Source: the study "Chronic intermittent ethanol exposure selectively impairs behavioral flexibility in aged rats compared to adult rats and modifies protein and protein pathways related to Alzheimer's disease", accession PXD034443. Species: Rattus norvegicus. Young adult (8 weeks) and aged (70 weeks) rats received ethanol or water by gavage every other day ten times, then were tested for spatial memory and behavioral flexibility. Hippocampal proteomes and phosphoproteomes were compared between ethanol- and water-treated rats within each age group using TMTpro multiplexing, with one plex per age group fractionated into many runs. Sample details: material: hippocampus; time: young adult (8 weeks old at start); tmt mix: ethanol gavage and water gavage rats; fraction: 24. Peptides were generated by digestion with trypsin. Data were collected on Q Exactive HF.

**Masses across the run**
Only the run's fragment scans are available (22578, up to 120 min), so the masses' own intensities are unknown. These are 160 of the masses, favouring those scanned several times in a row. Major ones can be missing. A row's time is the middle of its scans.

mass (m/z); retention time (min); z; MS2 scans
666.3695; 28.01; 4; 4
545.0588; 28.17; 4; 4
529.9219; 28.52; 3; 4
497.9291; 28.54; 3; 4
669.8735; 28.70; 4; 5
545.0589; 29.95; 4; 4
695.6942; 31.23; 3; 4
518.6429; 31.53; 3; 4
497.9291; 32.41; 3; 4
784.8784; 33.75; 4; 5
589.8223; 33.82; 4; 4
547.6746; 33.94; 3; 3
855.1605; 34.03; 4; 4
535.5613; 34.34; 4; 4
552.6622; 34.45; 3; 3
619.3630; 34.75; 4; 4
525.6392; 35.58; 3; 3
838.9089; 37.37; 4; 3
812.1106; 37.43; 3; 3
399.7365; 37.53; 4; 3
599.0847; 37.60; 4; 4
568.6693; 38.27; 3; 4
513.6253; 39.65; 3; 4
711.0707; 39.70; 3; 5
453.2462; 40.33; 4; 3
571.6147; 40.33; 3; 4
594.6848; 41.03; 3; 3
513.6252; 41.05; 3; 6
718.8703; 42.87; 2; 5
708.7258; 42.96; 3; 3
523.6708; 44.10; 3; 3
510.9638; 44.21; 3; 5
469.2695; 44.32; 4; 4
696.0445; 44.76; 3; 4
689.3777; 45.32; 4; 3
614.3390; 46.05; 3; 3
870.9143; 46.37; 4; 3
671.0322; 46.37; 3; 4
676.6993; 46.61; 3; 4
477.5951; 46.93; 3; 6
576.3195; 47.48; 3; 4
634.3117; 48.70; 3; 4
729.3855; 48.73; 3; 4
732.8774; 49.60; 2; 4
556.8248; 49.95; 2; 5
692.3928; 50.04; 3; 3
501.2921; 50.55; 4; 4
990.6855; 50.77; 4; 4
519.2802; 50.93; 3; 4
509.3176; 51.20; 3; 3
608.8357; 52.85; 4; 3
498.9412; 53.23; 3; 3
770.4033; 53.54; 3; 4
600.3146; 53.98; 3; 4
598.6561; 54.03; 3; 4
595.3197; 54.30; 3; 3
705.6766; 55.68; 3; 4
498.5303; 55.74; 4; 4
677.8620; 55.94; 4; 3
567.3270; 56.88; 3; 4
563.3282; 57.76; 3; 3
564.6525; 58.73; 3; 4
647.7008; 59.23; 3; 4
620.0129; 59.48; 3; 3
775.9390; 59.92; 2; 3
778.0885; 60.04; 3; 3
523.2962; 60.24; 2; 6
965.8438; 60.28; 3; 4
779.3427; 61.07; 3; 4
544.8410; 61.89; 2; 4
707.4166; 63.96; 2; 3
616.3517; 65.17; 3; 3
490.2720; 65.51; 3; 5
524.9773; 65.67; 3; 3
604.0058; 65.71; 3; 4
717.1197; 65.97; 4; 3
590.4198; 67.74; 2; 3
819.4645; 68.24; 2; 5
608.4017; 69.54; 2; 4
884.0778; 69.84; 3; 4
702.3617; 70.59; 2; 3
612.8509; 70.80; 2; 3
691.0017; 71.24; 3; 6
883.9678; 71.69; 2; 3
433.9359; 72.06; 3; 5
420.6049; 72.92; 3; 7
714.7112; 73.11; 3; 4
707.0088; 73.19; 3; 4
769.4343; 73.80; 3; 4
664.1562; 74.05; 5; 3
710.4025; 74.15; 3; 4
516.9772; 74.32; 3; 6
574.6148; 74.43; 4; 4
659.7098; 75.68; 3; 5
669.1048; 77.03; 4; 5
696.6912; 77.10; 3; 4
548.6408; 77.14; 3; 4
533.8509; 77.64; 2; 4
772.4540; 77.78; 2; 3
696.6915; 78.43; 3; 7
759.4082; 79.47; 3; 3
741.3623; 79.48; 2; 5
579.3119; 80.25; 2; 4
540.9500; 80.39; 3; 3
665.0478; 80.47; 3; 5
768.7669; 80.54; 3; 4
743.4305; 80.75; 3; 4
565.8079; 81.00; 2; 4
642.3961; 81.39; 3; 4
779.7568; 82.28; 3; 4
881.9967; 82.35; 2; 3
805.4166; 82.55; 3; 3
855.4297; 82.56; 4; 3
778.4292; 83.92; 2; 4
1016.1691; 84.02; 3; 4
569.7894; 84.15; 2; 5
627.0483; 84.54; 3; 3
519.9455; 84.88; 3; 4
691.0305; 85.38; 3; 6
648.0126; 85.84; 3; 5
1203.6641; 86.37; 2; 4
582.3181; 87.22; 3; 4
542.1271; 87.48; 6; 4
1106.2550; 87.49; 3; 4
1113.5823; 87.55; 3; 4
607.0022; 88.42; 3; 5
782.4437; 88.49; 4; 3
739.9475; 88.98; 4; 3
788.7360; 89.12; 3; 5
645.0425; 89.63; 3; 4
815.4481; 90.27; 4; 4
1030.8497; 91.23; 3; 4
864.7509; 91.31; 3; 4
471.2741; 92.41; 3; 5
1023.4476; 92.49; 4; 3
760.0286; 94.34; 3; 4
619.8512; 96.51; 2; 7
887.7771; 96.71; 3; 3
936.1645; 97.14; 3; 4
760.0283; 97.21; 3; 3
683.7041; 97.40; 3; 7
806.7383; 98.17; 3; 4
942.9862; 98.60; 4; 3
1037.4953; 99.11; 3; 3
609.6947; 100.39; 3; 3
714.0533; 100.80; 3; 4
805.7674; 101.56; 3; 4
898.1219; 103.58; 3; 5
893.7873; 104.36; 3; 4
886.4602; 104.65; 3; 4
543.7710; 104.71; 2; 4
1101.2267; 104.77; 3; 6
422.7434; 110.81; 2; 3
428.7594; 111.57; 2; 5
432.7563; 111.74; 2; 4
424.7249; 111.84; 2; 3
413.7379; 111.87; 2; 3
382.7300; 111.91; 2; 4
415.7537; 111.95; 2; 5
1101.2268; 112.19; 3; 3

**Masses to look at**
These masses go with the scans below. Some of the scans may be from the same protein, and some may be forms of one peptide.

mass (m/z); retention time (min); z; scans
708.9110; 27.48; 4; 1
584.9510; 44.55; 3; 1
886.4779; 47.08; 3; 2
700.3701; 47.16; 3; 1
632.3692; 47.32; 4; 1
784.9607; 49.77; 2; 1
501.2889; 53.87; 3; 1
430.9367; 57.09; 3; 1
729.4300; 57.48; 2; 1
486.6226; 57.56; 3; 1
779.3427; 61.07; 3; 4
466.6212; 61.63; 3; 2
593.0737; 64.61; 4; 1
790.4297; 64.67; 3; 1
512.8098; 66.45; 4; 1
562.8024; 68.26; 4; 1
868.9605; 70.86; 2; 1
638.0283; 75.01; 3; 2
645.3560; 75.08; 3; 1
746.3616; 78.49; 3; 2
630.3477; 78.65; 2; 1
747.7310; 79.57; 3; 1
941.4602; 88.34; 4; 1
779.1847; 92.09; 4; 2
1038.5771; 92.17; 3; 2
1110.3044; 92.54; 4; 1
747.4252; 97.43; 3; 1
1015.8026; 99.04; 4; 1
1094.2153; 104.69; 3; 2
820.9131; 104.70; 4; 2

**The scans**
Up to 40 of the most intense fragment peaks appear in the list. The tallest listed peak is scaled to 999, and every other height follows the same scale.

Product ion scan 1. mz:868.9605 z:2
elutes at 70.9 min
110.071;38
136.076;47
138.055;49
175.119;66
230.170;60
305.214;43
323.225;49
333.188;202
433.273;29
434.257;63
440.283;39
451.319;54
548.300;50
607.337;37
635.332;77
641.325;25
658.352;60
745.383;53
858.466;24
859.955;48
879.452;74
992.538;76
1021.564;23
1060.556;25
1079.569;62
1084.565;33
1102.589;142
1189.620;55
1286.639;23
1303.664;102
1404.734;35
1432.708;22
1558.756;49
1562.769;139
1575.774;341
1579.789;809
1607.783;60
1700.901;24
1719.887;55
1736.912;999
Explained peaks: 175.119 = y1 +R, 333.188 = y3 +AS, 658.352 = y6 +PLD, 745.383 = y7 +S, 858.466 = y8 +L, 1102.589 = y10 +PF, 1189.620 = y11 +S, 1303.664 = y12 +N, 434.257 = b1 +[+304.2071]-E, 548.300 = b2 +N, 635.332 = b3 +S, 879.452 = b5 +PF, 992.538 = b6 +L, 1079.569 = b7 +S, 1404.734 = b10 +PLD, 641.325 = y6-NH3, 1286.639 = y12-NH3, 607.337 = a3, 859.955 = prec-H2O++, 1736.912 = prec, 305.214 = whole tag
Candidate peptides: {"[+304.2071]-ENSPFLSPLDASR": 0.99}
Protein: Solute carrier family 12 member 4 (Slc12a4, Q63632)

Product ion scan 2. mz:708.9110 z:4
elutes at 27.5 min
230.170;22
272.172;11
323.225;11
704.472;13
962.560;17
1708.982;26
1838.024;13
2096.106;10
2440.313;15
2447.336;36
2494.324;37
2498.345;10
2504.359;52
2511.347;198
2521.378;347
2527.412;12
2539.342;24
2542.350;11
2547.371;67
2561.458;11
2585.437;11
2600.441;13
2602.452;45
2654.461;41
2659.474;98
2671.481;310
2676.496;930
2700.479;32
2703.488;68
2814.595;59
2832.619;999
Explained peaks: 272.172 = y2 +PR, 704.472 = y3 +K[+304.2071], 962.560 = y5 +EE, 1708.982 = y9, 1838.024 = y10 +E, 2096.106 = y12 +EE, 2561.458 = b11, 2832.619 = prec
Candidate peptides: {"[+304.2071]-K[+304.2071]EEEGQK[+304.2071]EEEK[+304.2071]PR": 0.90}
Protein: PC4 and SFRS1-interacting protein (Psip1, Q812D1)

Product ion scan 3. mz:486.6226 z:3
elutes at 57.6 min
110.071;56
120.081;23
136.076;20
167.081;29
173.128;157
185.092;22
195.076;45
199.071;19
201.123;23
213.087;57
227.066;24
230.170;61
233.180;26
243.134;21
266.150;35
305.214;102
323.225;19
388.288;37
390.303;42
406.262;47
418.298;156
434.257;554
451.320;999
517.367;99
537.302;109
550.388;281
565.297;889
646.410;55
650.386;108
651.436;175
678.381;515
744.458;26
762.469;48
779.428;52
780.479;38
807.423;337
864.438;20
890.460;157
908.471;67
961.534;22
Explained peaks: 451.320 = y1 +K[+304.2071], 550.388 = y2 +V, 651.436 = y3 +T, 780.479 = y4 +E, 434.257 = b1 +[+304.2071]-E, 565.297 = b2 +M, 678.381 = b3 +L, 807.423 = b4 +E, 908.471 = b5 +T, 762.469 = y4-H2O, 890.460 = b5-H2O, 406.262 = a1, 537.302 = a2, 650.386 = a3, 779.428 = a4, 173.128 = int. TV-CO, 201.123 = int. TV, 243.134 = int. LE, 305.214 = whole tag
Candidate peptides: {"[+304.2071]-EMLETVK[+304.2071]": 0.99}
Protein: Eukaryotic translation initiation factor 4 gamma, 3 (Eif4g3, A0A8I6A378)

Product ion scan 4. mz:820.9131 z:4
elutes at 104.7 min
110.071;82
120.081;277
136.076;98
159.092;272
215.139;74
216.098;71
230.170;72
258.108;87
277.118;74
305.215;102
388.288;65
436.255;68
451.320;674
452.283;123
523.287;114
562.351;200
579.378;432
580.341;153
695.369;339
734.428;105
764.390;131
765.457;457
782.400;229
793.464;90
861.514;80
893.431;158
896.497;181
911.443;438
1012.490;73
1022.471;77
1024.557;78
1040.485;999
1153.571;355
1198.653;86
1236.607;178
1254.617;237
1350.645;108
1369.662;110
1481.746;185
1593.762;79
Explained peaks: 451.320 = y1 +K[+304.2071], 579.378 = y2 +Q, 765.457 = y3 +W, 896.497 = y4 +M, 1024.557 = y5 +Q, 452.283 = b1 +[+304.2071]-F, 580.341 = b2 +Q, 695.369 = b3 +D, 782.400 = b4 +S, 911.443 = b5 +E, 1040.485 = b6 +E, 1153.571 = b7 +I, 1254.617 = b8 +T, 1481.746 = b10 +NI, 562.351 = y2-NH3, 764.390 = b4-H2O, 893.431 = b5-H2O, 1022.471 = b6-H2O, 1236.607 = b8-H2O, 1350.645 = b9-H2O, 1593.762 = b11-NH3, 1012.490 = a6, 215.139 = int. IT, 216.098 = int. TN, 258.108 = int. EQ, 277.118 = int. FE, 120.081 = imm(F), 159.092 = imm(W), 305.215 = whole tag
Candidate peptides: {"[+304.2071]-FQDSEEITNIELADAFEQMWQK[+304.2071]": 0.99}
Protein: GPI-anchor transamidase (Pigk, A6HWM4)

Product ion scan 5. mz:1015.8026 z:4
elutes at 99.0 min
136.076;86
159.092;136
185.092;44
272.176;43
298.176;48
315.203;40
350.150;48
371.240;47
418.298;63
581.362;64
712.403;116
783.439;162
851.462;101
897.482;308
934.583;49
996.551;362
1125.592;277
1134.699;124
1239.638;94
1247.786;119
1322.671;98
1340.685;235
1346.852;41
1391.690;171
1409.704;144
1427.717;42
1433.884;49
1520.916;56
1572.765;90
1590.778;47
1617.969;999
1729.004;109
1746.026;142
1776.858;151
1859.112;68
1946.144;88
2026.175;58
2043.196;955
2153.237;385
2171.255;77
Explained peaks: 371.240 = y3 +PVR, 934.583 = y5 +MK[+304.2071], 1134.699 = y7 +SI, 1247.786 = y8 +I, 1346.852 = y9 +V, 1433.884 = y10 +S, 1520.916 = y11 +S, 1617.969 = y12 +P, 1746.026 = y13 +Q, 1859.112 = y14 +L, 1946.144 = y15 +S, 2043.196 = y16 +P, 2171.255 = y17 +Q, 418.298 = b1 +[+304.2071]-I, 581.362 = b2 +Y, 712.403 = b3 +M, 783.439 = b4 +A, 897.482 = b5 +N, 996.551 = b6 +V, 1125.592 = b7 +E, 1239.638 = b8 +N, 1340.685 = b9 +T, 1427.717 = b10 +S, 1590.778 = b11 +Y, 1776.858 = b12 +W, 1729.004 = y13-NH3, 2026.175 = y16-NH3, 2153.237 = y17-H2O, 1322.671 = b9-H2O, 1409.704 = b10-H2O, 1572.765 = b11-H2O, 185.092 = int. PS, 298.176 = int. PSL, 350.150 = int. YW, 136.076 = imm(Y), 159.092 = imm(W)
Candidate peptides: {"[+304.2071]-IYMANVENTSYWLQPSLQPSSVISIMK[+304.2071]PVR": 0.99}
Protein: E3 ubiquitin-protein ligase UBR4 (Ubr4, Q2TL32)

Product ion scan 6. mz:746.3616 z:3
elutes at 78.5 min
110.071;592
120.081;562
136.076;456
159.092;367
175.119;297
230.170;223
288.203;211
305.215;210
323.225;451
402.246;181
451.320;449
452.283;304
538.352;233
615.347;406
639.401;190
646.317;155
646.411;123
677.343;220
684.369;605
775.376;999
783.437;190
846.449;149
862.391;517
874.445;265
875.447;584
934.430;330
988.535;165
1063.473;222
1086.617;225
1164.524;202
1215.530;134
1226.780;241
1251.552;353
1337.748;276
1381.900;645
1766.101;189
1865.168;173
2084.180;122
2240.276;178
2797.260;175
Explained peaks: 175.119 = y1 +R, 402.246 = y3 +LN, 646.317 = y5 +ED, 862.391 = y7 +SE, 452.283 = b1 +[+304.2071]-F, 615.347 = b2 +Y, 775.376 = b3 +C[+57.0215], 874.445 = b4 +V, 846.449 = a4, 120.081 = imm(F), 136.076 = imm(Y), 305.215 = whole tag
Candidate peptides: {"[+304.2071]-FYC[+57.0215]VLSTEASEEDLNR": 0.99}
Protein: E3 ubiquitin-protein ligase UBR4 (Ubr4, Q2TL32)

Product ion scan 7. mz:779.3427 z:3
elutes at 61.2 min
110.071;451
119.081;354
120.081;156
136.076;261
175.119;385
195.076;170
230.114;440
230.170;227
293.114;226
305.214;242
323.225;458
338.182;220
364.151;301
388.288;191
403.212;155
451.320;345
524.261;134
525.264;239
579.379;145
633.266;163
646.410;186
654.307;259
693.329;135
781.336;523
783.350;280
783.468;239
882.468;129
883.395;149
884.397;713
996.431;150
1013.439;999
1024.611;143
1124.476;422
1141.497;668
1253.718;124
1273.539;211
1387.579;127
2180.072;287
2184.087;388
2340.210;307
Explained peaks: no ion series assigned
Candidate peptides: none found

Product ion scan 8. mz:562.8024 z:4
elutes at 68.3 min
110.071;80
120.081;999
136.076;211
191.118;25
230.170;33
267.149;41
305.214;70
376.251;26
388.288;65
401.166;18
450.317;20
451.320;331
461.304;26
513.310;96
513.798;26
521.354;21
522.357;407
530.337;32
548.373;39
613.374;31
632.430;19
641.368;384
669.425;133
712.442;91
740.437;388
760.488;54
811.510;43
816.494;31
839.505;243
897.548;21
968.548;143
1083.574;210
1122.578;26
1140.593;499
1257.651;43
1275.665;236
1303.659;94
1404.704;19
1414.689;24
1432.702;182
Explained peaks: 451.320 = y1 +K[+304.2071], 522.357 = y2 +A, 669.425 = y3 +F, 816.494 = y4 +F, 376.251 = b1 +[+304.2071]-A, 513.310 = b2 +H, 641.368 = b3 +Q, 740.437 = b4 +V, 839.505 = b5 +V, 968.548 = b6 +E, 1083.574 = b7 +D, 1140.593 = b8 +G, 1303.659 = b9 +Y, 1432.702 = b10 +E, 1122.578 = b8-H2O, 1414.689 = b10-H2O, 613.374 = a3, 712.442 = a4, 811.510 = a5, 1275.665 = a9, 1404.704 = a10, 401.166 = int. VEDG, 110.071 = imm(H), 120.081 = imm(F), 136.076 = imm(Y), 305.214 = whole tag
Candidate peptides: {"[+304.2071]-AHQVVEDGYEFFAK[+304.2071]": 0.99}
Protein: Serine/threonine-protein phosphatase PP1-beta catalytic subunit (Ppp1cb, P62142) (or a close relative)

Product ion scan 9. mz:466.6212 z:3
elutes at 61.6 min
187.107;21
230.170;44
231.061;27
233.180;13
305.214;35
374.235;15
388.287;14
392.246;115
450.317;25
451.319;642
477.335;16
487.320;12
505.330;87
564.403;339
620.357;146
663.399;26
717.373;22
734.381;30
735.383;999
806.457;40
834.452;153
Explained peaks: 451.319 = y1 +K[+304.2071], 564.403 = y2 +I, 392.246 = b1 +[+304.2071]-S, 505.330 = b2 +I, 620.357 = b3 +D, 735.383 = b4 +D, 834.452 = b5 +V, 487.320 = b2-H2O, 717.373 = b4-H2O, 477.335 = a2, 806.457 = a5, 231.061 = int. DD, 305.214 = whole tag
Candidate peptides: {"[+304.2071]-SIDDVIK[+304.2071]": 0.98}
Protein: Aldehyde dehydrogenase 1A1 (Aldh1a1, P51647)

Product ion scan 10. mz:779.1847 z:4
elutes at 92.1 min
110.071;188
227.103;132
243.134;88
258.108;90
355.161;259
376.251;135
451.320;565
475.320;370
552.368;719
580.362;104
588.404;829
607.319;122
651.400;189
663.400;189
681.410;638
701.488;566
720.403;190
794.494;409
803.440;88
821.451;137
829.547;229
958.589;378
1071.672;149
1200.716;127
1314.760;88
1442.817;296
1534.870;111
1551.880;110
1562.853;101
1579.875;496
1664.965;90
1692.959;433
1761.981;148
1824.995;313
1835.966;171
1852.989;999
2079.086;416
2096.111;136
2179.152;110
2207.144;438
Explained peaks: 451.320 = y1 +K[+304.2071], 552.368 = y2 +T, 681.410 = y3 +E, 794.494 = y4 +L, 376.251 = b1 +[+304.2071]-A, 475.320 = b2 +V, 588.404 = b3 +I, 701.488 = b4 +I, 829.547 = b5 +Q, 958.589 = b6 +E, 1071.672 = b7 +L, 1200.716 = b8 +E, 1314.760 = b9 +N, 1442.817 = b10 +Q, 1579.875 = b11 +H, 1692.959 = b12 +L, 1852.989 = b13 +C[+57.0215], 2079.086 = b15 +PE, 2207.144 = b16 +Q, 663.400 = y3-H2O, 1562.853 = b11-NH3, 1835.966 = b13-NH3, 1551.880 = a11, 1664.965 = a12, 1824.995 = a13, 2179.152 = a16, 227.103 = int. PE, 243.134 = int. EL, 258.108 = int. QE, 355.161 = int. PEQ, 110.071 = imm(H)
Candidate peptides: {"[+304.2071]-AVIIQELENQHLC[+57.0215]PEQILETK[+304.2071]": 0.99}
Protein: Thrombospondin type-1 domain-containing protein 7A (Thsd7a, F1MA97)

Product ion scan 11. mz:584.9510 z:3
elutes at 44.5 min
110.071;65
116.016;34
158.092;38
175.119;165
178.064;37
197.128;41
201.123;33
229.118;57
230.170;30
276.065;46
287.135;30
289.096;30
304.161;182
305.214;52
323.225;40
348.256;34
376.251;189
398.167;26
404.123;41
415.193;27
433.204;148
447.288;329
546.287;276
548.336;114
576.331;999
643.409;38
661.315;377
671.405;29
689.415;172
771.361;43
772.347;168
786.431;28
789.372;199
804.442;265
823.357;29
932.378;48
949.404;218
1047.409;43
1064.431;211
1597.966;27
Explained peaks: 175.119 = y1 +R, 304.161 = y2 +E, 433.204 = y3 +E, 546.287 = y4 +I, 661.315 = y5 +D, 789.372 = y6 +Q, 949.404 = y7 +C[+57.0215], 1064.431 = y8 +D, 376.251 = b1 +[+304.2071]-A, 447.288 = b2 +A, 576.331 = b3 +E, 689.415 = b4 +I, 804.442 = b5 +D, 158.092 = y1-NH3, 287.135 = y2-NH3, 415.193 = y3-H2O, 771.361 = y6-H2O, 772.347 = y6-NH3, 932.378 = y7-NH3, 1047.409 = y8-NH3, 671.405 = b4-H2O, 786.431 = b5-H2O, 348.256 = a1, 548.336 = a3, 201.123 = int. ID-CO, 229.118 = int. ID, 276.065 = int. DC[+57.0215], 289.096 = int. C[+57.0215]Q, 404.123 = int. DC[+57.0215]Q, 305.214 = whole tag
Candidate peptides: {"[+304.2071]-AAEIDC[+57.0215]QDIEER": 0.99}
Protein: Spectrin beta chain (LOC314251, A6HCB4)

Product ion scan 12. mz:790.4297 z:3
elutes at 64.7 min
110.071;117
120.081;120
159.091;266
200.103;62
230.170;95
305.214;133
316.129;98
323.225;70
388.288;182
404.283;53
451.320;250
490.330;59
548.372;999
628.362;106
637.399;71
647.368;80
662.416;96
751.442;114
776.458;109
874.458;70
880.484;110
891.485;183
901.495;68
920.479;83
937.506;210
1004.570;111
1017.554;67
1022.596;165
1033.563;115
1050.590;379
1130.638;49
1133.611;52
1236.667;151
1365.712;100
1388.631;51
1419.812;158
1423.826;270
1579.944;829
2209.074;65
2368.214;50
Explained peaks: 451.320 = y1 +K[+304.2071], 548.372 = y2 +P, 662.416 = y3 +N, 776.458 = y4 +N, 891.485 = y5 +D, 1004.570 = y6 +I, 1133.611 = y7 +E, 490.330 = b2 +K[+304.2071]G, 637.399 = b3 +F, 751.442 = b4 +N, 880.484 = b5 +E, 937.506 = b6 +G, 1050.590 = b7 +L, 1236.667 = b8 +W, 1365.712 = b9 +E, 874.458 = y5-NH3, 920.479 = b6-NH3, 1033.563 = b7-NH3, 1022.596 = a7, 316.129 = int. WE, 120.081 = imm(F), 159.091 = imm(W), 305.214 = whole tag
Candidate peptides: {"K[+304.2071]GFNEGLWEIDNNPK[+304.2071]": 0.80, "[+304.2071]-KGFNEGLWEIDNNPK[+304.2071]": 0.20}
Protein: PC4 and SFRS1-interacting protein (Psip1, Q812D1)

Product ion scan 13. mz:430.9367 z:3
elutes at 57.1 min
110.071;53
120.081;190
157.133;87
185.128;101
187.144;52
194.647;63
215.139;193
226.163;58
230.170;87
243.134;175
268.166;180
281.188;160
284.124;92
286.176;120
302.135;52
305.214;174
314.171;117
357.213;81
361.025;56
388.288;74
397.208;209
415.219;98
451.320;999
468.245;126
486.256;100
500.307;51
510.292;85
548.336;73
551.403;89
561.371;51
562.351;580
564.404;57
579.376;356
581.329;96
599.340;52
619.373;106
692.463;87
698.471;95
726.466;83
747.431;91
Explained peaks: 451.320 = y1 +K[+304.2071], 226.163 = y1++, 579.376 = y2 +Q, 692.463 = y3 +L, 243.134 = b2 +LE, 314.171 = b3 +A, 415.219 = b4 +T, 599.340 = b6 +LA, 561.371 = y2-H2O, 562.351 = y2-NH3, 397.208 = b4-H2O, 510.292 = b5-H2O, 581.329 = b6-H2O, 215.139 = a2, 286.176 = a3, 157.133 = int. LA-CO, 185.128 = int. LA, 284.124 = int. EAT-H2O, 302.135 = int. EAT, 357.213 = int. ATLA, 305.214 = whole tag
Candidate peptides: {"LEATLALQK[+304.2071]": 0.99}
Protein: Spectrin beta chain (LOC314251, A6HCB4)

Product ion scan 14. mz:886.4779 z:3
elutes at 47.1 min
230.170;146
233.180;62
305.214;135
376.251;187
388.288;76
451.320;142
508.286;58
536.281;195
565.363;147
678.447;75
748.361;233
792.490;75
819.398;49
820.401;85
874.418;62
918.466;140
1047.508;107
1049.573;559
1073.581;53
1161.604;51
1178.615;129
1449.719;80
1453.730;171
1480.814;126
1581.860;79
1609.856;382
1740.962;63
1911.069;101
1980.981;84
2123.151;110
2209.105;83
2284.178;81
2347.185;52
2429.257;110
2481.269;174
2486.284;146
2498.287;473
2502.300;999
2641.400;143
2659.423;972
Explained peaks: 451.320 = y1 +K[+304.2071], 565.363 = y2 +N, 678.447 = y3 +L, 792.490 = y4 +N, 1049.573 = y6 +PC[+57.0215], 1178.615 = y7 +E, 376.251 = b1 +[+304.2071]-A, 536.281 = b2 +C[+57.0215], 748.361 = b4 +PD, 819.398 = b5 +A, 918.466 = b6 +V, 1047.508 = b7 +E, 508.286 = a2, 305.214 = whole tag
Candidate peptides: {"[+304.2071]-AC[+57.0215]PDAVEK[+304.2071]EPC[+57.0215]NLNK[+304.2071]": 0.99}
Protein: Thrombospondin type-1 domain-containing protein 7A (Thsd7a, F1MA97)

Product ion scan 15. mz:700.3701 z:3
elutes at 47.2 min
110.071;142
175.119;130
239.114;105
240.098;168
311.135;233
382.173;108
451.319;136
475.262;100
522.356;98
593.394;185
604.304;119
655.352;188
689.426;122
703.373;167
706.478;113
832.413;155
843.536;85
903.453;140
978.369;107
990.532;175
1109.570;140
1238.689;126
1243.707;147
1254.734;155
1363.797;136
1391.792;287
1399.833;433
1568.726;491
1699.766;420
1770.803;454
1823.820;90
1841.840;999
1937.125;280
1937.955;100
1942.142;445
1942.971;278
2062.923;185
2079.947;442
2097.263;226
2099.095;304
Explained peaks: no ion series assigned
Candidate peptides: unidentified

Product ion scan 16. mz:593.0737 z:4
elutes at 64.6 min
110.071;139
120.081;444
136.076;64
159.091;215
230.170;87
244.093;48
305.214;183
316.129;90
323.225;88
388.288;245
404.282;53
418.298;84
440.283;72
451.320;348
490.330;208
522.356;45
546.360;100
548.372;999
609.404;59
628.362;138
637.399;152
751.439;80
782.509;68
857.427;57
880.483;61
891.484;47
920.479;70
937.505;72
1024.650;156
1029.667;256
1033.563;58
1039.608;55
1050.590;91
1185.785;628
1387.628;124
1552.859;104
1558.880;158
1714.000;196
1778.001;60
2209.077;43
Explained peaks: 451.320 = y1 +K[+304.2071], 548.372 = y2 +P, 891.484 = y5 +DNN, 490.330 = b2 +K[+304.2071]G, 637.399 = b3 +F, 751.439 = b4 +N, 880.483 = b5 +E, 937.505 = b6 +G, 1050.590 = b7 +L, 920.479 = b6-NH3, 1033.563 = b7-NH3, 609.404 = a3, 244.093 = int. NE, 316.129 = int. WE, 120.081 = imm(F), 159.091 = imm(W), 305.214 = whole tag
Candidate peptides: {"K[+304.2071]GFNEGLWEIDNNPK[+304.2071]": 0.80, "[+304.2071]-KGFNEGLWEIDNNPK[+304.2071]": 0.15}
Protein: PC4 and SFRS1-interacting protein (Psip1, Q812D1)

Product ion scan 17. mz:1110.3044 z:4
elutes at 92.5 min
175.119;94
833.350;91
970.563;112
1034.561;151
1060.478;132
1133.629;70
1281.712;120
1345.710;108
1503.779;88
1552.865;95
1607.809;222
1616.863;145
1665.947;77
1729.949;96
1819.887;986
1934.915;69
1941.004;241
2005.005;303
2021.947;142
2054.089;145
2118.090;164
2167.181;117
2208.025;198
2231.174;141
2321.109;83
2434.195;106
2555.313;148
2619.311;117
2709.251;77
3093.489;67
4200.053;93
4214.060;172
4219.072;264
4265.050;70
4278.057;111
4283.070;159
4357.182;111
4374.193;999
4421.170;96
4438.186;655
Explained peaks: 175.119 = y1 +R, 833.350 = y7, 1060.478 = y9 +VQ, 1607.809 = y11 +K[+304.2071]D, 1819.887 = y13 +PD, 1934.915 = y14 +D, 2021.947 = y15 +S, 2208.025 = y16 +W, 2321.109 = y17 +L, 2434.195 = y18 +L, 2709.251 = y20 +C[+57.0215]D, 3093.489 = y24, 1034.561 = b6, 1133.629 = b7 +V, 1345.710 = b9 +PD, 1503.779 = b11 +TG, 1616.863 = b12 +L, 1729.949 = b13 +L, 2005.005 = b15 +C[+57.0215]D, 2118.090 = b16 +L, 2231.174 = b17 +L, 2619.311 = b20 +WSD, 970.563 = b6-CH4SO, 1281.712 = b9-CH4SO, 1552.865 = b12-CH4SO, 1665.947 = b13-CH4SO, 1941.004 = b15-CH4SO, 2054.089 = b16-CH4SO, 2167.181 = b17-CH4SO, 2555.313 = b20-CH4SO, 4438.186 = prec
Candidate peptides: {"[+304.2071]-IM[+15.9949]RPTDVPDTGLLC[+57.0215]DLLWSDPDK[+304.2071]DVQGWGENDR": 0.99}
Protein: Serine/threonine-protein phosphatase PP1-beta catalytic subunit (Ppp1cb, P62142)

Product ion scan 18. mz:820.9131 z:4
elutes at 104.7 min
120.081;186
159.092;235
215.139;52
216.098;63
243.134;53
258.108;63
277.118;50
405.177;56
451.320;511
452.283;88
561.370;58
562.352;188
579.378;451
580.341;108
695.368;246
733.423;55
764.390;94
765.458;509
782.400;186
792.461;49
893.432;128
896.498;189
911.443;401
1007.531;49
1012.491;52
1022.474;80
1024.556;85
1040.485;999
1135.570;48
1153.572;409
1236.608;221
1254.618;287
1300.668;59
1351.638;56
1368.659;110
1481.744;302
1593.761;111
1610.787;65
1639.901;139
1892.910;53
Same precursor as scan 4 and at about the same time. Recurring here: scan 4's b7, b8, b10, y1, y2, y3, y4 and y5.
Explained peaks: 451.320 = y1 +K[+304.2071], 579.378 = y2 +Q, 765.458 = y3 +W, 896.498 = y4 +M, 1024.556 = y5 +Q, 1300.668 = y7 +FE, 452.283 = b1 +[+304.2071]-F, 580.341 = b2 +Q, 695.368 = b3 +D, 782.400 = b4 +S, 911.443 = b5 +E, 1040.485 = b6 +E, 1153.572 = b7 +I, 1254.618 = b8 +T, 1368.659 = b9 +N, 1481.744 = b10 +I, 1610.787 = b11 +E, 561.370 = y2-H2O, 562.352 = y2-NH3, 1007.531 = y5-NH3, 764.390 = b4-H2O, 893.432 = b5-H2O, 1022.474 = b6-H2O, 1236.608 = b8-H2O, 1351.638 = b9-NH3, 1593.761 = b11-NH3, 1892.910 = b14-NH3, 1012.491 = a6, 215.139 = int. IT, 216.098 = int. TN, 243.134 = int. EI, 258.108 = int. EQ, 277.118 = int. FE, 405.177 = int. FEQ, 120.081 = imm(F), 159.092 = imm(W)
Candidate peptides: {"[+304.2071]-FQDSEEITNIELADAFEQMWQK[+304.2071]": 0.99}
Protein: GPI-anchor transamidase (Pigk, A6HWM4)

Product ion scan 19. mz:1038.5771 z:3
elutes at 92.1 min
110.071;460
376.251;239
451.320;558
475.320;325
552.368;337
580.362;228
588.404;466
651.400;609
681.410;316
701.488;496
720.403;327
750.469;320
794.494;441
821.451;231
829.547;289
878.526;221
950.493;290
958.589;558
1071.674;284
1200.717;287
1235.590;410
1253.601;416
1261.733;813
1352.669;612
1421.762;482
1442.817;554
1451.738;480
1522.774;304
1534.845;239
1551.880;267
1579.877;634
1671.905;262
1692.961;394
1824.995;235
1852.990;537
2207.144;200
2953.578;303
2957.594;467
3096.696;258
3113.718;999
Same neutral mass as scan 10, at another charge and at about the same time. Shared peaks include scan 10's b11, b12, b13, b16, y1, y2, y3 and y4.
Explained peaks: 451.320 = y1 +K[+304.2071], 552.368 = y2 +T, 681.410 = y3 +E, 794.494 = y4 +L, 1261.733 = y8, 1421.762 = y9 +C[+57.0215], 1534.845 = y10 +L, 1671.905 = y11 +H, 376.251 = b1 +[+304.2071]-A, 475.320 = b2 +V, 588.404 = b3 +I, 701.488 = b4 +I, 829.547 = b5 +Q, 958.589 = b6 +E, 1071.674 = b7 +L, 1200.717 = b8 +E, 1442.817 = b10 +NQ, 1579.877 = b11 +H, 1692.961 = b12 +L, 1852.990 = b13 +C[+57.0215], 2207.144 = b16 +PEQ, 1551.880 = a11, 1824.995 = a13, 3113.718 = prec, 110.071 = imm(H)
Candidate peptides: {"[+304.2071]-AVIIQELENQHLC[+57.0215]PEQILETK[+304.2071]": 0.99}
Protein: Thrombospondin type-1 domain-containing protein 7A (Thsd7a, F1MA97)

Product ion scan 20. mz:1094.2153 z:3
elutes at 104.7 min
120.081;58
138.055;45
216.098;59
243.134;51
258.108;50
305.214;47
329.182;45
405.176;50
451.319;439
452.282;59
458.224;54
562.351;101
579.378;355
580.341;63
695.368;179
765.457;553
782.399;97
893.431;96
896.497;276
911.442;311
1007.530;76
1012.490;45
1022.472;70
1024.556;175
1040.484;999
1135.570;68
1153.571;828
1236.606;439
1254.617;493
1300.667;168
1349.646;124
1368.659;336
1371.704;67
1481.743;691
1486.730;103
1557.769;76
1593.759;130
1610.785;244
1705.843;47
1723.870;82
Same neutral mass as scan 4, at another charge and at about the same time. Shared peaks include that scan's b7, b8, b10, y1, y2, y3, y4 and y5.
Explained peaks: 451.319 = y1 +K[+304.2071], 579.378 = y2 +Q, 765.457 = y3 +W, 896.497 = y4 +M, 1024.556 = y5 +Q, 1300.667 = y7 +FE, 1371.704 = y8 +A, 1486.730 = y9 +D, 1557.769 = y10 +A, 452.282 = b1 +[+304.2071]-F, 580.341 = b2 +Q, 695.368 = b3 +D, 782.399 = b4 +S, 911.442 = b5 +E, 1040.484 = b6 +E, 1153.571 = b7 +I, 1254.617 = b8 +T, 1368.659 = b9 +N, 1481.743 = b10 +I, 1610.785 = b11 +E, 1723.870 = b12 +L, 562.351 = y2-NH3, 1007.530 = y5-NH3, 893.431 = b5-H2O, 1022.472 = b6-H2O, 1236.606 = b8-H2O, 1593.759 = b11-NH3, 1012.490 = a6, 216.098 = int. TN, 243.134 = int. EI, 258.108 = int. EQ, 329.182 = int. ITN, 405.176 = int. FEQ, 458.224 = int. EITN, 120.081 = imm(F), 305.214 = whole tag
Candidate peptides: {"[+304.2071]-FQDSEEITNIELADAFEQMWQK[+304.2071]": 0.99}
Protein: GPI-anchor transamidase (Pigk, A6HWM4)

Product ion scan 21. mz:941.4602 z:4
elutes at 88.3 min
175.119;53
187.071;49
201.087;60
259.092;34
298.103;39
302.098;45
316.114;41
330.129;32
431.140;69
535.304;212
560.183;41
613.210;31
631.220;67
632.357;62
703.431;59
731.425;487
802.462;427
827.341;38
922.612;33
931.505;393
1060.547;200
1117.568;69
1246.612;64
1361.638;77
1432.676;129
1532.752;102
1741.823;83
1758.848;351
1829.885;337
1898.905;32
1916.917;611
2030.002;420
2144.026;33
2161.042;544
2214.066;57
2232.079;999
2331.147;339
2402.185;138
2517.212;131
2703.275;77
Explained peaks: 175.119 = y1 +R, 1532.752 = y12, 1758.848 = y14 +PE, 1829.885 = y15 +A, 1916.917 = y16 +S, 2030.002 = y17 +L, 2161.042 = y18 +M, 2232.079 = y19 +A, 2331.147 = y20 +V, 2402.185 = y21 +A, 2517.212 = y22 +D, 2703.275 = y24 +GE, 535.304 = b2 +[+304.2071]-TE, 632.357 = b3 +P, 731.425 = b4 +V, 802.462 = b5 +A, 931.505 = b6 +E, 1060.547 = b7 +E, 1117.568 = b8 +G, 1246.612 = b9 +E, 1361.638 = b10 +D, 1432.676 = b11 +A, 1741.823 = y14-NH3, 1898.905 = y16-H2O, 2144.026 = y18-NH3, 2214.066 = y19-H2O, 703.431 = a4, 187.071 = int. EG, 201.087 = int. AE, 259.092 = int. EE, 298.103 = int. EEG-H2O, 302.098 = int. GED, 316.114 = int. EEG, 330.129 = int. AEE, 431.140 = int. EGED
Candidate peptides: {"[+304.2071]-TEPVAEEGEDAVAMLSAPETLTEEEQEELRR": 0.99}
Protein: Tumor protein D52 (Tpd52, A0ABK0LBP7)

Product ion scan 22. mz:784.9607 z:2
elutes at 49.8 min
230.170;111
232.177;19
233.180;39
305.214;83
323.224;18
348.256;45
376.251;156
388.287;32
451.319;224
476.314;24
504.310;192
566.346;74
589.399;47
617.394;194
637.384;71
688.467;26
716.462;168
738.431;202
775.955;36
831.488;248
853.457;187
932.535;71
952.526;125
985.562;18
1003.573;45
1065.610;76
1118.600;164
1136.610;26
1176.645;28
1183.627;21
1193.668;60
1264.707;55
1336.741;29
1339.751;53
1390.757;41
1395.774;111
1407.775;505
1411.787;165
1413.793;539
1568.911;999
Explained peaks: 451.319 = y1 +K[+304.2071], 566.346 = y2 +D, 637.384 = y3 +A, 738.431 = y4 +T, 853.457 = y5 +D, 952.526 = y6 +V, 1065.610 = y7 +L, 1193.668 = y8 +Q, 376.251 = b1 +[+304.2071]-A, 504.310 = b2 +Q, 617.394 = b3 +L, 716.462 = b4 +V, 831.488 = b5 +D, 932.535 = b6 +T, 1003.573 = b7 +A, 1118.600 = b8 +D, 1176.645 = y8-NH3, 985.562 = b7-H2O, 348.256 = a1, 476.314 = a2, 589.399 = a3, 688.467 = a4, 775.955 = prec-H2O++, 1568.911 = prec, 305.214 = whole tag
Candidate peptides: {"[+304.2071]-AQLVDTADK[+304.2071]": 0.99}
Protein: Spectrin beta chain (LOC314251, A6HCB4)

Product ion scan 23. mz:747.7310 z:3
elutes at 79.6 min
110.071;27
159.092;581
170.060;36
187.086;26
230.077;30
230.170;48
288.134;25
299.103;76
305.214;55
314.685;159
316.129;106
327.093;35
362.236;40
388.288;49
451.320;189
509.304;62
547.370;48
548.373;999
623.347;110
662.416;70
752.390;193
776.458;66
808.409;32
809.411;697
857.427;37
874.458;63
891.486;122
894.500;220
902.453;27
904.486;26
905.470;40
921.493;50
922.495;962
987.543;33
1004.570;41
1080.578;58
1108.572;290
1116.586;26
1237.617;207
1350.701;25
Explained peaks: 451.320 = y1 +K[+304.2071], 548.373 = y2 +P, 662.416 = y3 +N, 776.458 = y4 +N, 891.486 = y5 +D, 1004.570 = y6 +I, 362.236 = b1 +[+304.2071]-G, 509.304 = b2 +F, 623.347 = b3 +N, 752.390 = b4 +E, 809.411 = b5 +G, 922.495 = b6 +L, 1108.572 = b7 +W, 1237.617 = b8 +E, 1350.701 = b9 +I, 874.458 = y5-NH3, 987.543 = y6-NH3, 1116.586 = y7-NH3, 904.486 = b6-H2O, 905.470 = b6-NH3, 894.500 = a6, 1080.578 = a7, 230.077 = int. DN, 288.134 = int. WE-CO, 316.129 = int. WE, 159.092 = imm(W), 305.214 = whole tag
Candidate peptides: {"[+304.2071]-GFNEGLWEIDNNPK[+304.2071]": 0.99}
Protein: PC4 and SFRS1-interacting protein (Psip1, Q812D1)

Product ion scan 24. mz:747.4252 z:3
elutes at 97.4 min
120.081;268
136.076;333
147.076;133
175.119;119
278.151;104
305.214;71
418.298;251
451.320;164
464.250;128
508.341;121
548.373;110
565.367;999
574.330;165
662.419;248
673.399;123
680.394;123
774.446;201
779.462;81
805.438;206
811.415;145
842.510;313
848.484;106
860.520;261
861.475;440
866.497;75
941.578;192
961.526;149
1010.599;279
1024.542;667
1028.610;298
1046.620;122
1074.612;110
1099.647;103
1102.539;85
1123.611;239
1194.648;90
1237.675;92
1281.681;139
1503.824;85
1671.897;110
Explained peaks: 175.119 = y1 +R, 574.330 = y5, 673.399 = y6 +V, 774.446 = y7 +T, 861.475 = y8 +S, 1024.542 = y9 +Y, 1123.611 = y10 +V, 1194.648 = y11 +A, 1281.681 = y12 +S, 418.298 = b1 +[+304.2071]-I, 565.367 = b2 +F, 662.419 = b3 +P, 860.520 = b5 +PT, 1046.620 = b7 +VS, 842.510 = b5-H2O, 941.578 = b6-H2O, 1028.610 = b7-H2O, 1099.647 = b8-H2O, 120.081 = imm(F), 136.076 = imm(Y), 305.214 = whole tag
Candidate peptides: {"[+304.2071]-IFPPTVSAVYSTVTQVAR": 0.99}
Protein: Eukaryotic translation initiation factor 4 gamma, 3 (Eif4g3, A0A8I6A378)

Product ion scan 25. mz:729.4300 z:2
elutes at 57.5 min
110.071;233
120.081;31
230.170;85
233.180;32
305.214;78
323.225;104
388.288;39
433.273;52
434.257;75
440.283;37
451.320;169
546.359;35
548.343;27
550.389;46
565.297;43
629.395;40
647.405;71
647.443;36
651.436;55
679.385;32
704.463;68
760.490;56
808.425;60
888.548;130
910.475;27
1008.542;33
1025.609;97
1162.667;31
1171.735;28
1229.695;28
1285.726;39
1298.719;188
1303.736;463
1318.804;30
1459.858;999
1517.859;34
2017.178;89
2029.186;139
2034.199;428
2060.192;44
The same neutral mass as scan 3, at another charge and at about the same time. The peaks in common include that scan's b1, b2, y1, y2 and y3.
Explained peaks: 451.320 = y1 +K[+304.2071], 550.389 = y2 +V, 651.436 = y3 +T, 434.257 = b1 +[+304.2071]-E, 565.297 = b2 +M, 305.214 = whole tag
Candidate peptides: {"[+304.2071]-EMLETVK[+304.2071]": 0.90}
Protein: Eukaryotic translation initiation factor 4 gamma, 3 (Eif4g3, A0A8I6A378)

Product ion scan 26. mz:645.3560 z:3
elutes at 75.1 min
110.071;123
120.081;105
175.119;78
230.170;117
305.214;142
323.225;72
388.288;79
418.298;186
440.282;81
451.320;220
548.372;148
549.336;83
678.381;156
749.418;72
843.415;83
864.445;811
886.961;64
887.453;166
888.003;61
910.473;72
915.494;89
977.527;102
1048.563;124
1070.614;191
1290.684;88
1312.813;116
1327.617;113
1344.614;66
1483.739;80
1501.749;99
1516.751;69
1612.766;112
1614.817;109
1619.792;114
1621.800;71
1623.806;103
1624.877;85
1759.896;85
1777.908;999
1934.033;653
Explained peaks: 451.320 = y1 +K[+304.2071], 1070.614 = y7, 1516.751 = y11, 418.298 = b1 +[+304.2071]-L, 549.336 = b2 +M, 678.381 = b3 +E, 749.418 = b4 +A, 864.445 = b5 +D, 977.527 = b6 +I, 1048.563 = b7 +A, 1483.739 = b11, 305.214 = whole tag
Candidate peptides: {"[+304.2071]-LMEADIAIQGDK[+304.2071], carrying a sodium ion in place of a proton (+21.982 Da) at an undetermined site": 0.90}
Protein: Spectrin beta chain (LOC314251, A6HCB4)

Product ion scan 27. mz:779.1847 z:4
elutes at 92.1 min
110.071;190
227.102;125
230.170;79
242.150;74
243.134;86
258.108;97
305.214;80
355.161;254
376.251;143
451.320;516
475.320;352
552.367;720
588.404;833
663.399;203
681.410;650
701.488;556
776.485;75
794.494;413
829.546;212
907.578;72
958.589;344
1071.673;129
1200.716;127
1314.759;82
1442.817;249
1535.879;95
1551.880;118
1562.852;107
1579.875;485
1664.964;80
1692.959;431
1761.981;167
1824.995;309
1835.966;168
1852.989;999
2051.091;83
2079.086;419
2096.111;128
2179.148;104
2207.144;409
The same precursor as scan 10 and at about the same time. The peaks in common include scan 10's b12, b13, b15, b16, y1, y2, y3 and y4.
Explained peaks: 451.320 = y1 +K[+304.2071], 552.367 = y2 +T, 681.410 = y3 +E, 794.494 = y4 +L, 907.578 = y5 +I, 376.251 = b1 +[+304.2071]-A, 475.320 = b2 +V, 588.404 = b3 +I, 701.488 = b4 +I, 829.546 = b5 +Q, 958.589 = b6 +E, 1071.673 = b7 +L, 1200.716 = b8 +E, 1314.759 = b9 +N, 1442.817 = b10 +Q, 1579.875 = b11 +H, 1692.959 = b12 +L, 1852.989 = b13 +C[+57.0215], 2079.086 = b15 +PE, 2207.144 = b16 +Q, 663.399 = y3-H2O, 776.485 = y4-H2O, 1562.852 = b11-NH3, 1835.966 = b13-NH3, 1551.880 = a11, 1664.964 = a12, 1824.995 = a13, 2051.091 = a15, 2179.148 = a16, 227.102 = int. PE, 242.150 = int. IQ, 243.134 = int. EL, 258.108 = int. QE, 355.161 = int. PEQ, 110.071 = imm(H), 305.214 = whole tag
Candidate peptides: {"[+304.2071]-AVIIQELENQHLC[+57.0215]PEQILETK[+304.2071]": 0.99}
Protein: Thrombospondin type-1 domain-containing protein 7A (Thsd7a, F1MA97)

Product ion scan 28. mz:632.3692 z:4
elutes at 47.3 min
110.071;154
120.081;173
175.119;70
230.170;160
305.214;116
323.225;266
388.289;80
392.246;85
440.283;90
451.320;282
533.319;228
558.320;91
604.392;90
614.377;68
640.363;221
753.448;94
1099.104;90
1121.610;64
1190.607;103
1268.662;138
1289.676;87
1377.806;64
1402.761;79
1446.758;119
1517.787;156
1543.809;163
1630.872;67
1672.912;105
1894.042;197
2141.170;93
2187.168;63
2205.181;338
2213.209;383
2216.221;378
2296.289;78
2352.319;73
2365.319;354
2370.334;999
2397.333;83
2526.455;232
Explained peaks: 451.320 = y1 +K[+304.2071], 1268.662 = b6, 392.246 = a1, 2526.455 = prec, 120.081 = imm(F), 305.214 = whole tag
Candidate peptides: {"[+304.2071]-DK[+304.2071]ADDDVFEK[+304.2071]K[+304.2071]": 0.60}
Protein: Eukaryotic translation initiation factor 4 gamma, 3 (Eif4g3, A0A8I6A378), if the peptide is right

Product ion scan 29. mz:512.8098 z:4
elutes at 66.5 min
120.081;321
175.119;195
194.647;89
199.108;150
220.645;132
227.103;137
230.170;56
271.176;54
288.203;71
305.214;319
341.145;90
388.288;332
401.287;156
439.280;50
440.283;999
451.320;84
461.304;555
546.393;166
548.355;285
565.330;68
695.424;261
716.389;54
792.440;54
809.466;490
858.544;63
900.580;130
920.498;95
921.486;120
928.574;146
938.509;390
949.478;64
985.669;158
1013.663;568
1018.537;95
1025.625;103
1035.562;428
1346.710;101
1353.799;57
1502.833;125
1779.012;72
Explained peaks: 175.119 = y1 +R, 288.203 = y2 +L, 401.287 = y3 +L, 548.355 = y4 +F, 695.424 = y5 +F, 809.466 = y6 +N, 938.509 = y7 +E, 1035.562 = y8 +P, 1013.663 = b3 +[+304.2071]-IK[+304.2071]Y, 1353.799 = b6 +PEN, 271.176 = y2-NH3, 792.440 = y6-NH3, 920.498 = y7-H2O, 921.486 = y7-NH3, 1018.537 = y8-NH3, 985.669 = a3, 199.108 = int. PE-CO, 227.103 = int. PE, 341.145 = int. PEN, 120.081 = imm(F), 305.214 = whole tag
Candidate peptides: {"[+304.2071]-IK[+304.2071]YPENFFLLR": 0.99}
Protein: Serine/threonine-protein phosphatase PP1-beta catalytic subunit (Ppp1cb, P62142) (or a close relative)

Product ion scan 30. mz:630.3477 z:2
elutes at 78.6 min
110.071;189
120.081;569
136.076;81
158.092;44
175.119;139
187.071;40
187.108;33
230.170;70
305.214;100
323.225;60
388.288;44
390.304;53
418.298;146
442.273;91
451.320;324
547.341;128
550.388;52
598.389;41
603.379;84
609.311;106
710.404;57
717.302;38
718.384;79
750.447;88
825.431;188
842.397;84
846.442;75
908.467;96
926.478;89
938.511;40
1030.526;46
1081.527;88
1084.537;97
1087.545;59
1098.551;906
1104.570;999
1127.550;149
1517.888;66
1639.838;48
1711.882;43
Explained peaks: 175.119 = y1 +R, 842.397 = y7, 418.298 = b1 +[+304.2071]-I, 603.379 = b3 +AN, 750.447 = b4 +F, 938.511 = b6 +MG, 158.092 = y1-NH3, 390.304 = a1, 120.081 = imm(F), 305.214 = whole tag
Candidate peptides: {"[+304.2071]-IANFMGFR": 0.80}
Protein: Angiotensinogen (Agt, P01015), if the peptide is right

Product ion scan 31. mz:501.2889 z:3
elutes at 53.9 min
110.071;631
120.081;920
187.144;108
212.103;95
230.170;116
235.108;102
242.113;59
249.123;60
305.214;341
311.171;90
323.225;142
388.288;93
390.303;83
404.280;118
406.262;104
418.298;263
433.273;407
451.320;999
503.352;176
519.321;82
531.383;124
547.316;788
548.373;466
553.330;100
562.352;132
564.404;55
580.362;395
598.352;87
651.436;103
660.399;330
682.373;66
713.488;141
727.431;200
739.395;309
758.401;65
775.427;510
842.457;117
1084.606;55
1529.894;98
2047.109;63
Explained peaks: 451.320 = y1 +K[+304.2071], 580.362 = y2 +E, 727.431 = y3 +F, 842.457 = y4 +D, 433.273 = b1 +[+304.2071]-Q, 547.316 = b2 +N, 660.399 = b3 +L, 775.427 = b4 +D, 562.352 = y2-H2O, 758.401 = b4-NH3, 519.321 = a2, 120.081 = imm(F), 305.214 = whole tag
Candidate peptides: {"[+304.2071]-QNLDFEK[+304.2071]": 0.99}
Protein: Cadherin 9 (Cdh9, A0ABK0LDS0)

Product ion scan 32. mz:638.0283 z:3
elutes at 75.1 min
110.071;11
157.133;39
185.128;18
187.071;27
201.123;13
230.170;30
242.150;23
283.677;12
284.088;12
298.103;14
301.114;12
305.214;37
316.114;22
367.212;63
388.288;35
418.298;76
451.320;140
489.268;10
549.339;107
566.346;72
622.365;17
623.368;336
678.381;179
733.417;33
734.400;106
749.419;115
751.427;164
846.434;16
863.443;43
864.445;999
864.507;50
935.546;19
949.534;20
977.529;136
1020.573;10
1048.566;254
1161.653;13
Against scan 26, this peptide measures about 21.98 Da lighter. Shared peaks include that scan's b1, b2, b3, b4, b5, b6, b7 and y1.
Explained peaks: 451.320 = y1 +K[+304.2071], 566.346 = y2 +D, 283.677 = y2++, 623.368 = y3 +G, 751.427 = y4 +Q, 864.507 = y5 +I, 935.546 = y6 +A, 418.298 = b1 +[+304.2071]-L, 549.339 = b2 +M, 678.381 = b3 +E, 749.419 = b4 +A, 864.445 = b5 +D, 977.529 = b6 +I, 1048.566 = b7 +A, 1161.653 = b8 +I, 733.417 = y4-H2O, 734.400 = y4-NH3, 367.212 = y4-H2O++, 846.434 = b5-H2O, 949.534 = a6, 1020.573 = a7, 157.133 = int. IA-CO, 185.128 = int. IA, 187.071 = int. AD, 242.150 = int. IQ, 298.103 = int. EAD-H2O, 301.114 = int. QGD, 316.114 = int. EAD, 305.214 = whole tag
Candidate peptides: {"[+304.2071]-LMEADIAIQGDK[+304.2071]": 0.99}
Protein: Spectrin beta chain (LOC314251, A6HCB4)

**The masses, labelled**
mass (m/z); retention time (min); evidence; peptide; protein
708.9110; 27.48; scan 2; [+304.2071]-K[+304.2071]EEEGQK[+304.2071]EEEK[+304.2071]PR; Psip1
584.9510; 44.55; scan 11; [+304.2071]-AAEIDC[+57.0215]QDIEER; Spectrin beta chain (A6HCB4)
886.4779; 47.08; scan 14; [+304.2071]-AC[+57.0215]PDAVEK[+304.2071]EPC[+57.0215]NLNK[+304.2071]; Thsd7a
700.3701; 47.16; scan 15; unassigned; -
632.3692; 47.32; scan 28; [+304.2071]-DK[+304.2071]ADDDVFEK[+304.2071]K[+304.2071] (uncertain); Eif4g3, if the peptide is right
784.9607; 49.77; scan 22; [+304.2071]-AQLVDTADK[+304.2071]; Spectrin beta chain (A6HCB4)
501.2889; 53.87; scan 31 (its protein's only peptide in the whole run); [+304.2071]-QNLDFEK[+304.2071]; Cdh9 (rests on one peptide)
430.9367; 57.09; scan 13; LEATLALQK[+304.2071]; Spectrin beta chain (A6HCB4)
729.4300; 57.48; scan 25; [+304.2071]-EMLETVK[+304.2071]; Eif4g3
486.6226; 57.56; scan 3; [+304.2071]-EMLETVK[+304.2071]; Eif4g3
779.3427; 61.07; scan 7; unassigned; -
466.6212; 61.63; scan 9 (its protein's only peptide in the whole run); [+304.2071]-SIDDVIK[+304.2071]; Aldh1a1 (rests on one peptide)
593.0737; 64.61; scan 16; K[+304.2071]GFNEGLWEIDNNPK[+304.2071] (site uncertain); Psip1
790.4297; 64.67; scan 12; K[+304.2071]GFNEGLWEIDNNPK[+304.2071] (site uncertain); Psip1
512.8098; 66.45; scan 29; [+304.2071]-IK[+304.2071]YPENFFLLR; Ppp1cb (or a close relative)
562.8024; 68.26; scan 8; [+304.2071]-AHQVVEDGYEFFAK[+304.2071]; Ppp1cb (or a close relative)
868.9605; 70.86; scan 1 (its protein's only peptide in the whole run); [+304.2071]-ENSPFLSPLDASR; Slc12a4 (rests on one peptide)
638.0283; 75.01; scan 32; [+304.2071]-LMEADIAIQGDK[+304.2071]; Spectrin beta chain (A6HCB4)
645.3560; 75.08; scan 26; [+304.2071]-LMEADIAIQGDK[+304.2071] + a sodium ion in place of a proton (+21.982 Da) (site open); Spectrin beta chain (A6HCB4)
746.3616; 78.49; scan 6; [+304.2071]-FYC[+57.0215]VLSTEASEEDLNR; Ubr4
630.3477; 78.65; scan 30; [+304.2071]-IANFMGFR (uncertain); Agt, if the peptide is right
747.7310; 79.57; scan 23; [+304.2071]-GFNEGLWEIDNNPK[+304.2071]; Psip1
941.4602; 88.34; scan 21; [+304.2071]-TEPVAEEGEDAVAMLSAPETLTEEEQEELRR; Tpd52
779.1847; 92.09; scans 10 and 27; [+304.2071]-AVIIQELENQHLC[+57.0215]PEQILETK[+304.2071]; Thsd7a
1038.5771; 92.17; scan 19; [+304.2071]-AVIIQELENQHLC[+57.0215]PEQILETK[+304.2071]; Thsd7a
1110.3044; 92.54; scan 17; [+304.2071]-IM[+15.9949]RPTDVPDTGLLC[+57.0215]DLLWSDPDK[+304.2071]DVQGWGENDR; Ppp1cb
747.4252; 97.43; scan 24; [+304.2071]-IFPPTVSAVYSTVTQVAR; Eif4g3
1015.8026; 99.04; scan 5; [+304.2071]-IYMANVENTSYWLQPSLQPSSVISIMK[+304.2071]PVR; Ubr4
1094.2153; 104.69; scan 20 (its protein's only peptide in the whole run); [+304.2071]-FQDSEEITNIELADAFEQMWQK[+304.2071]; Pigk (rests on one peptide)
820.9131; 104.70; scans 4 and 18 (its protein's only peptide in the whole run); [+304.2071]-FQDSEEITNIELADAFEQMWQK[+304.2071]; Pigk (rests on one peptide)

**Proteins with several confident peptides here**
- Scans 2, 12, 16 and 23: 3 peptides of PC4 and SFRS1-interacting protein (Psip1, Q812D1). These scans cover residues 75-89 and 232-244 of its 528 residues.
- Scans 3, 24 and 25: 2 peptides of Eukaryotic translation initiation factor 4 gamma, 3 (Eif4g3, A0A8I6A378). These scans cover residues 115-132 and 1356-1362 of its 1769 residues. Scan 28 may belong here too.
- Scans 5 and 6: 2 peptides of E3 ubiquitin-protein ligase UBR4 (Ubr4, Q2TL32). These scans cover residues 934-949 and 2241-2270 of its 5194 residues.
- Scans 8, 17 and 29: 3 peptides of Serine/threonine-protein phosphatase PP1-beta catalytic subunit (Ppp1cb, P62142). These scans cover residues 111-121, 188-220 and 246-259 of its 327 residues. 2 of the peptides could also come from a close relative.
- Scans 10, 14, 19 and 27: 2 peptides of Thrombospondin type-1 domain-containing protein 7A (Thsd7a, F1MA97). These scans cover residues 1192-1206 and 1436-1456 of its 1645 residues.
- Scans 11, 13, 22, 26 and 32: 4 peptides of Spectrin beta chain (LOC314251, A6HCB4). These scans cover residues 524-532, 572-583, 1557-1568 and 1907-1915 of its 2347 residues.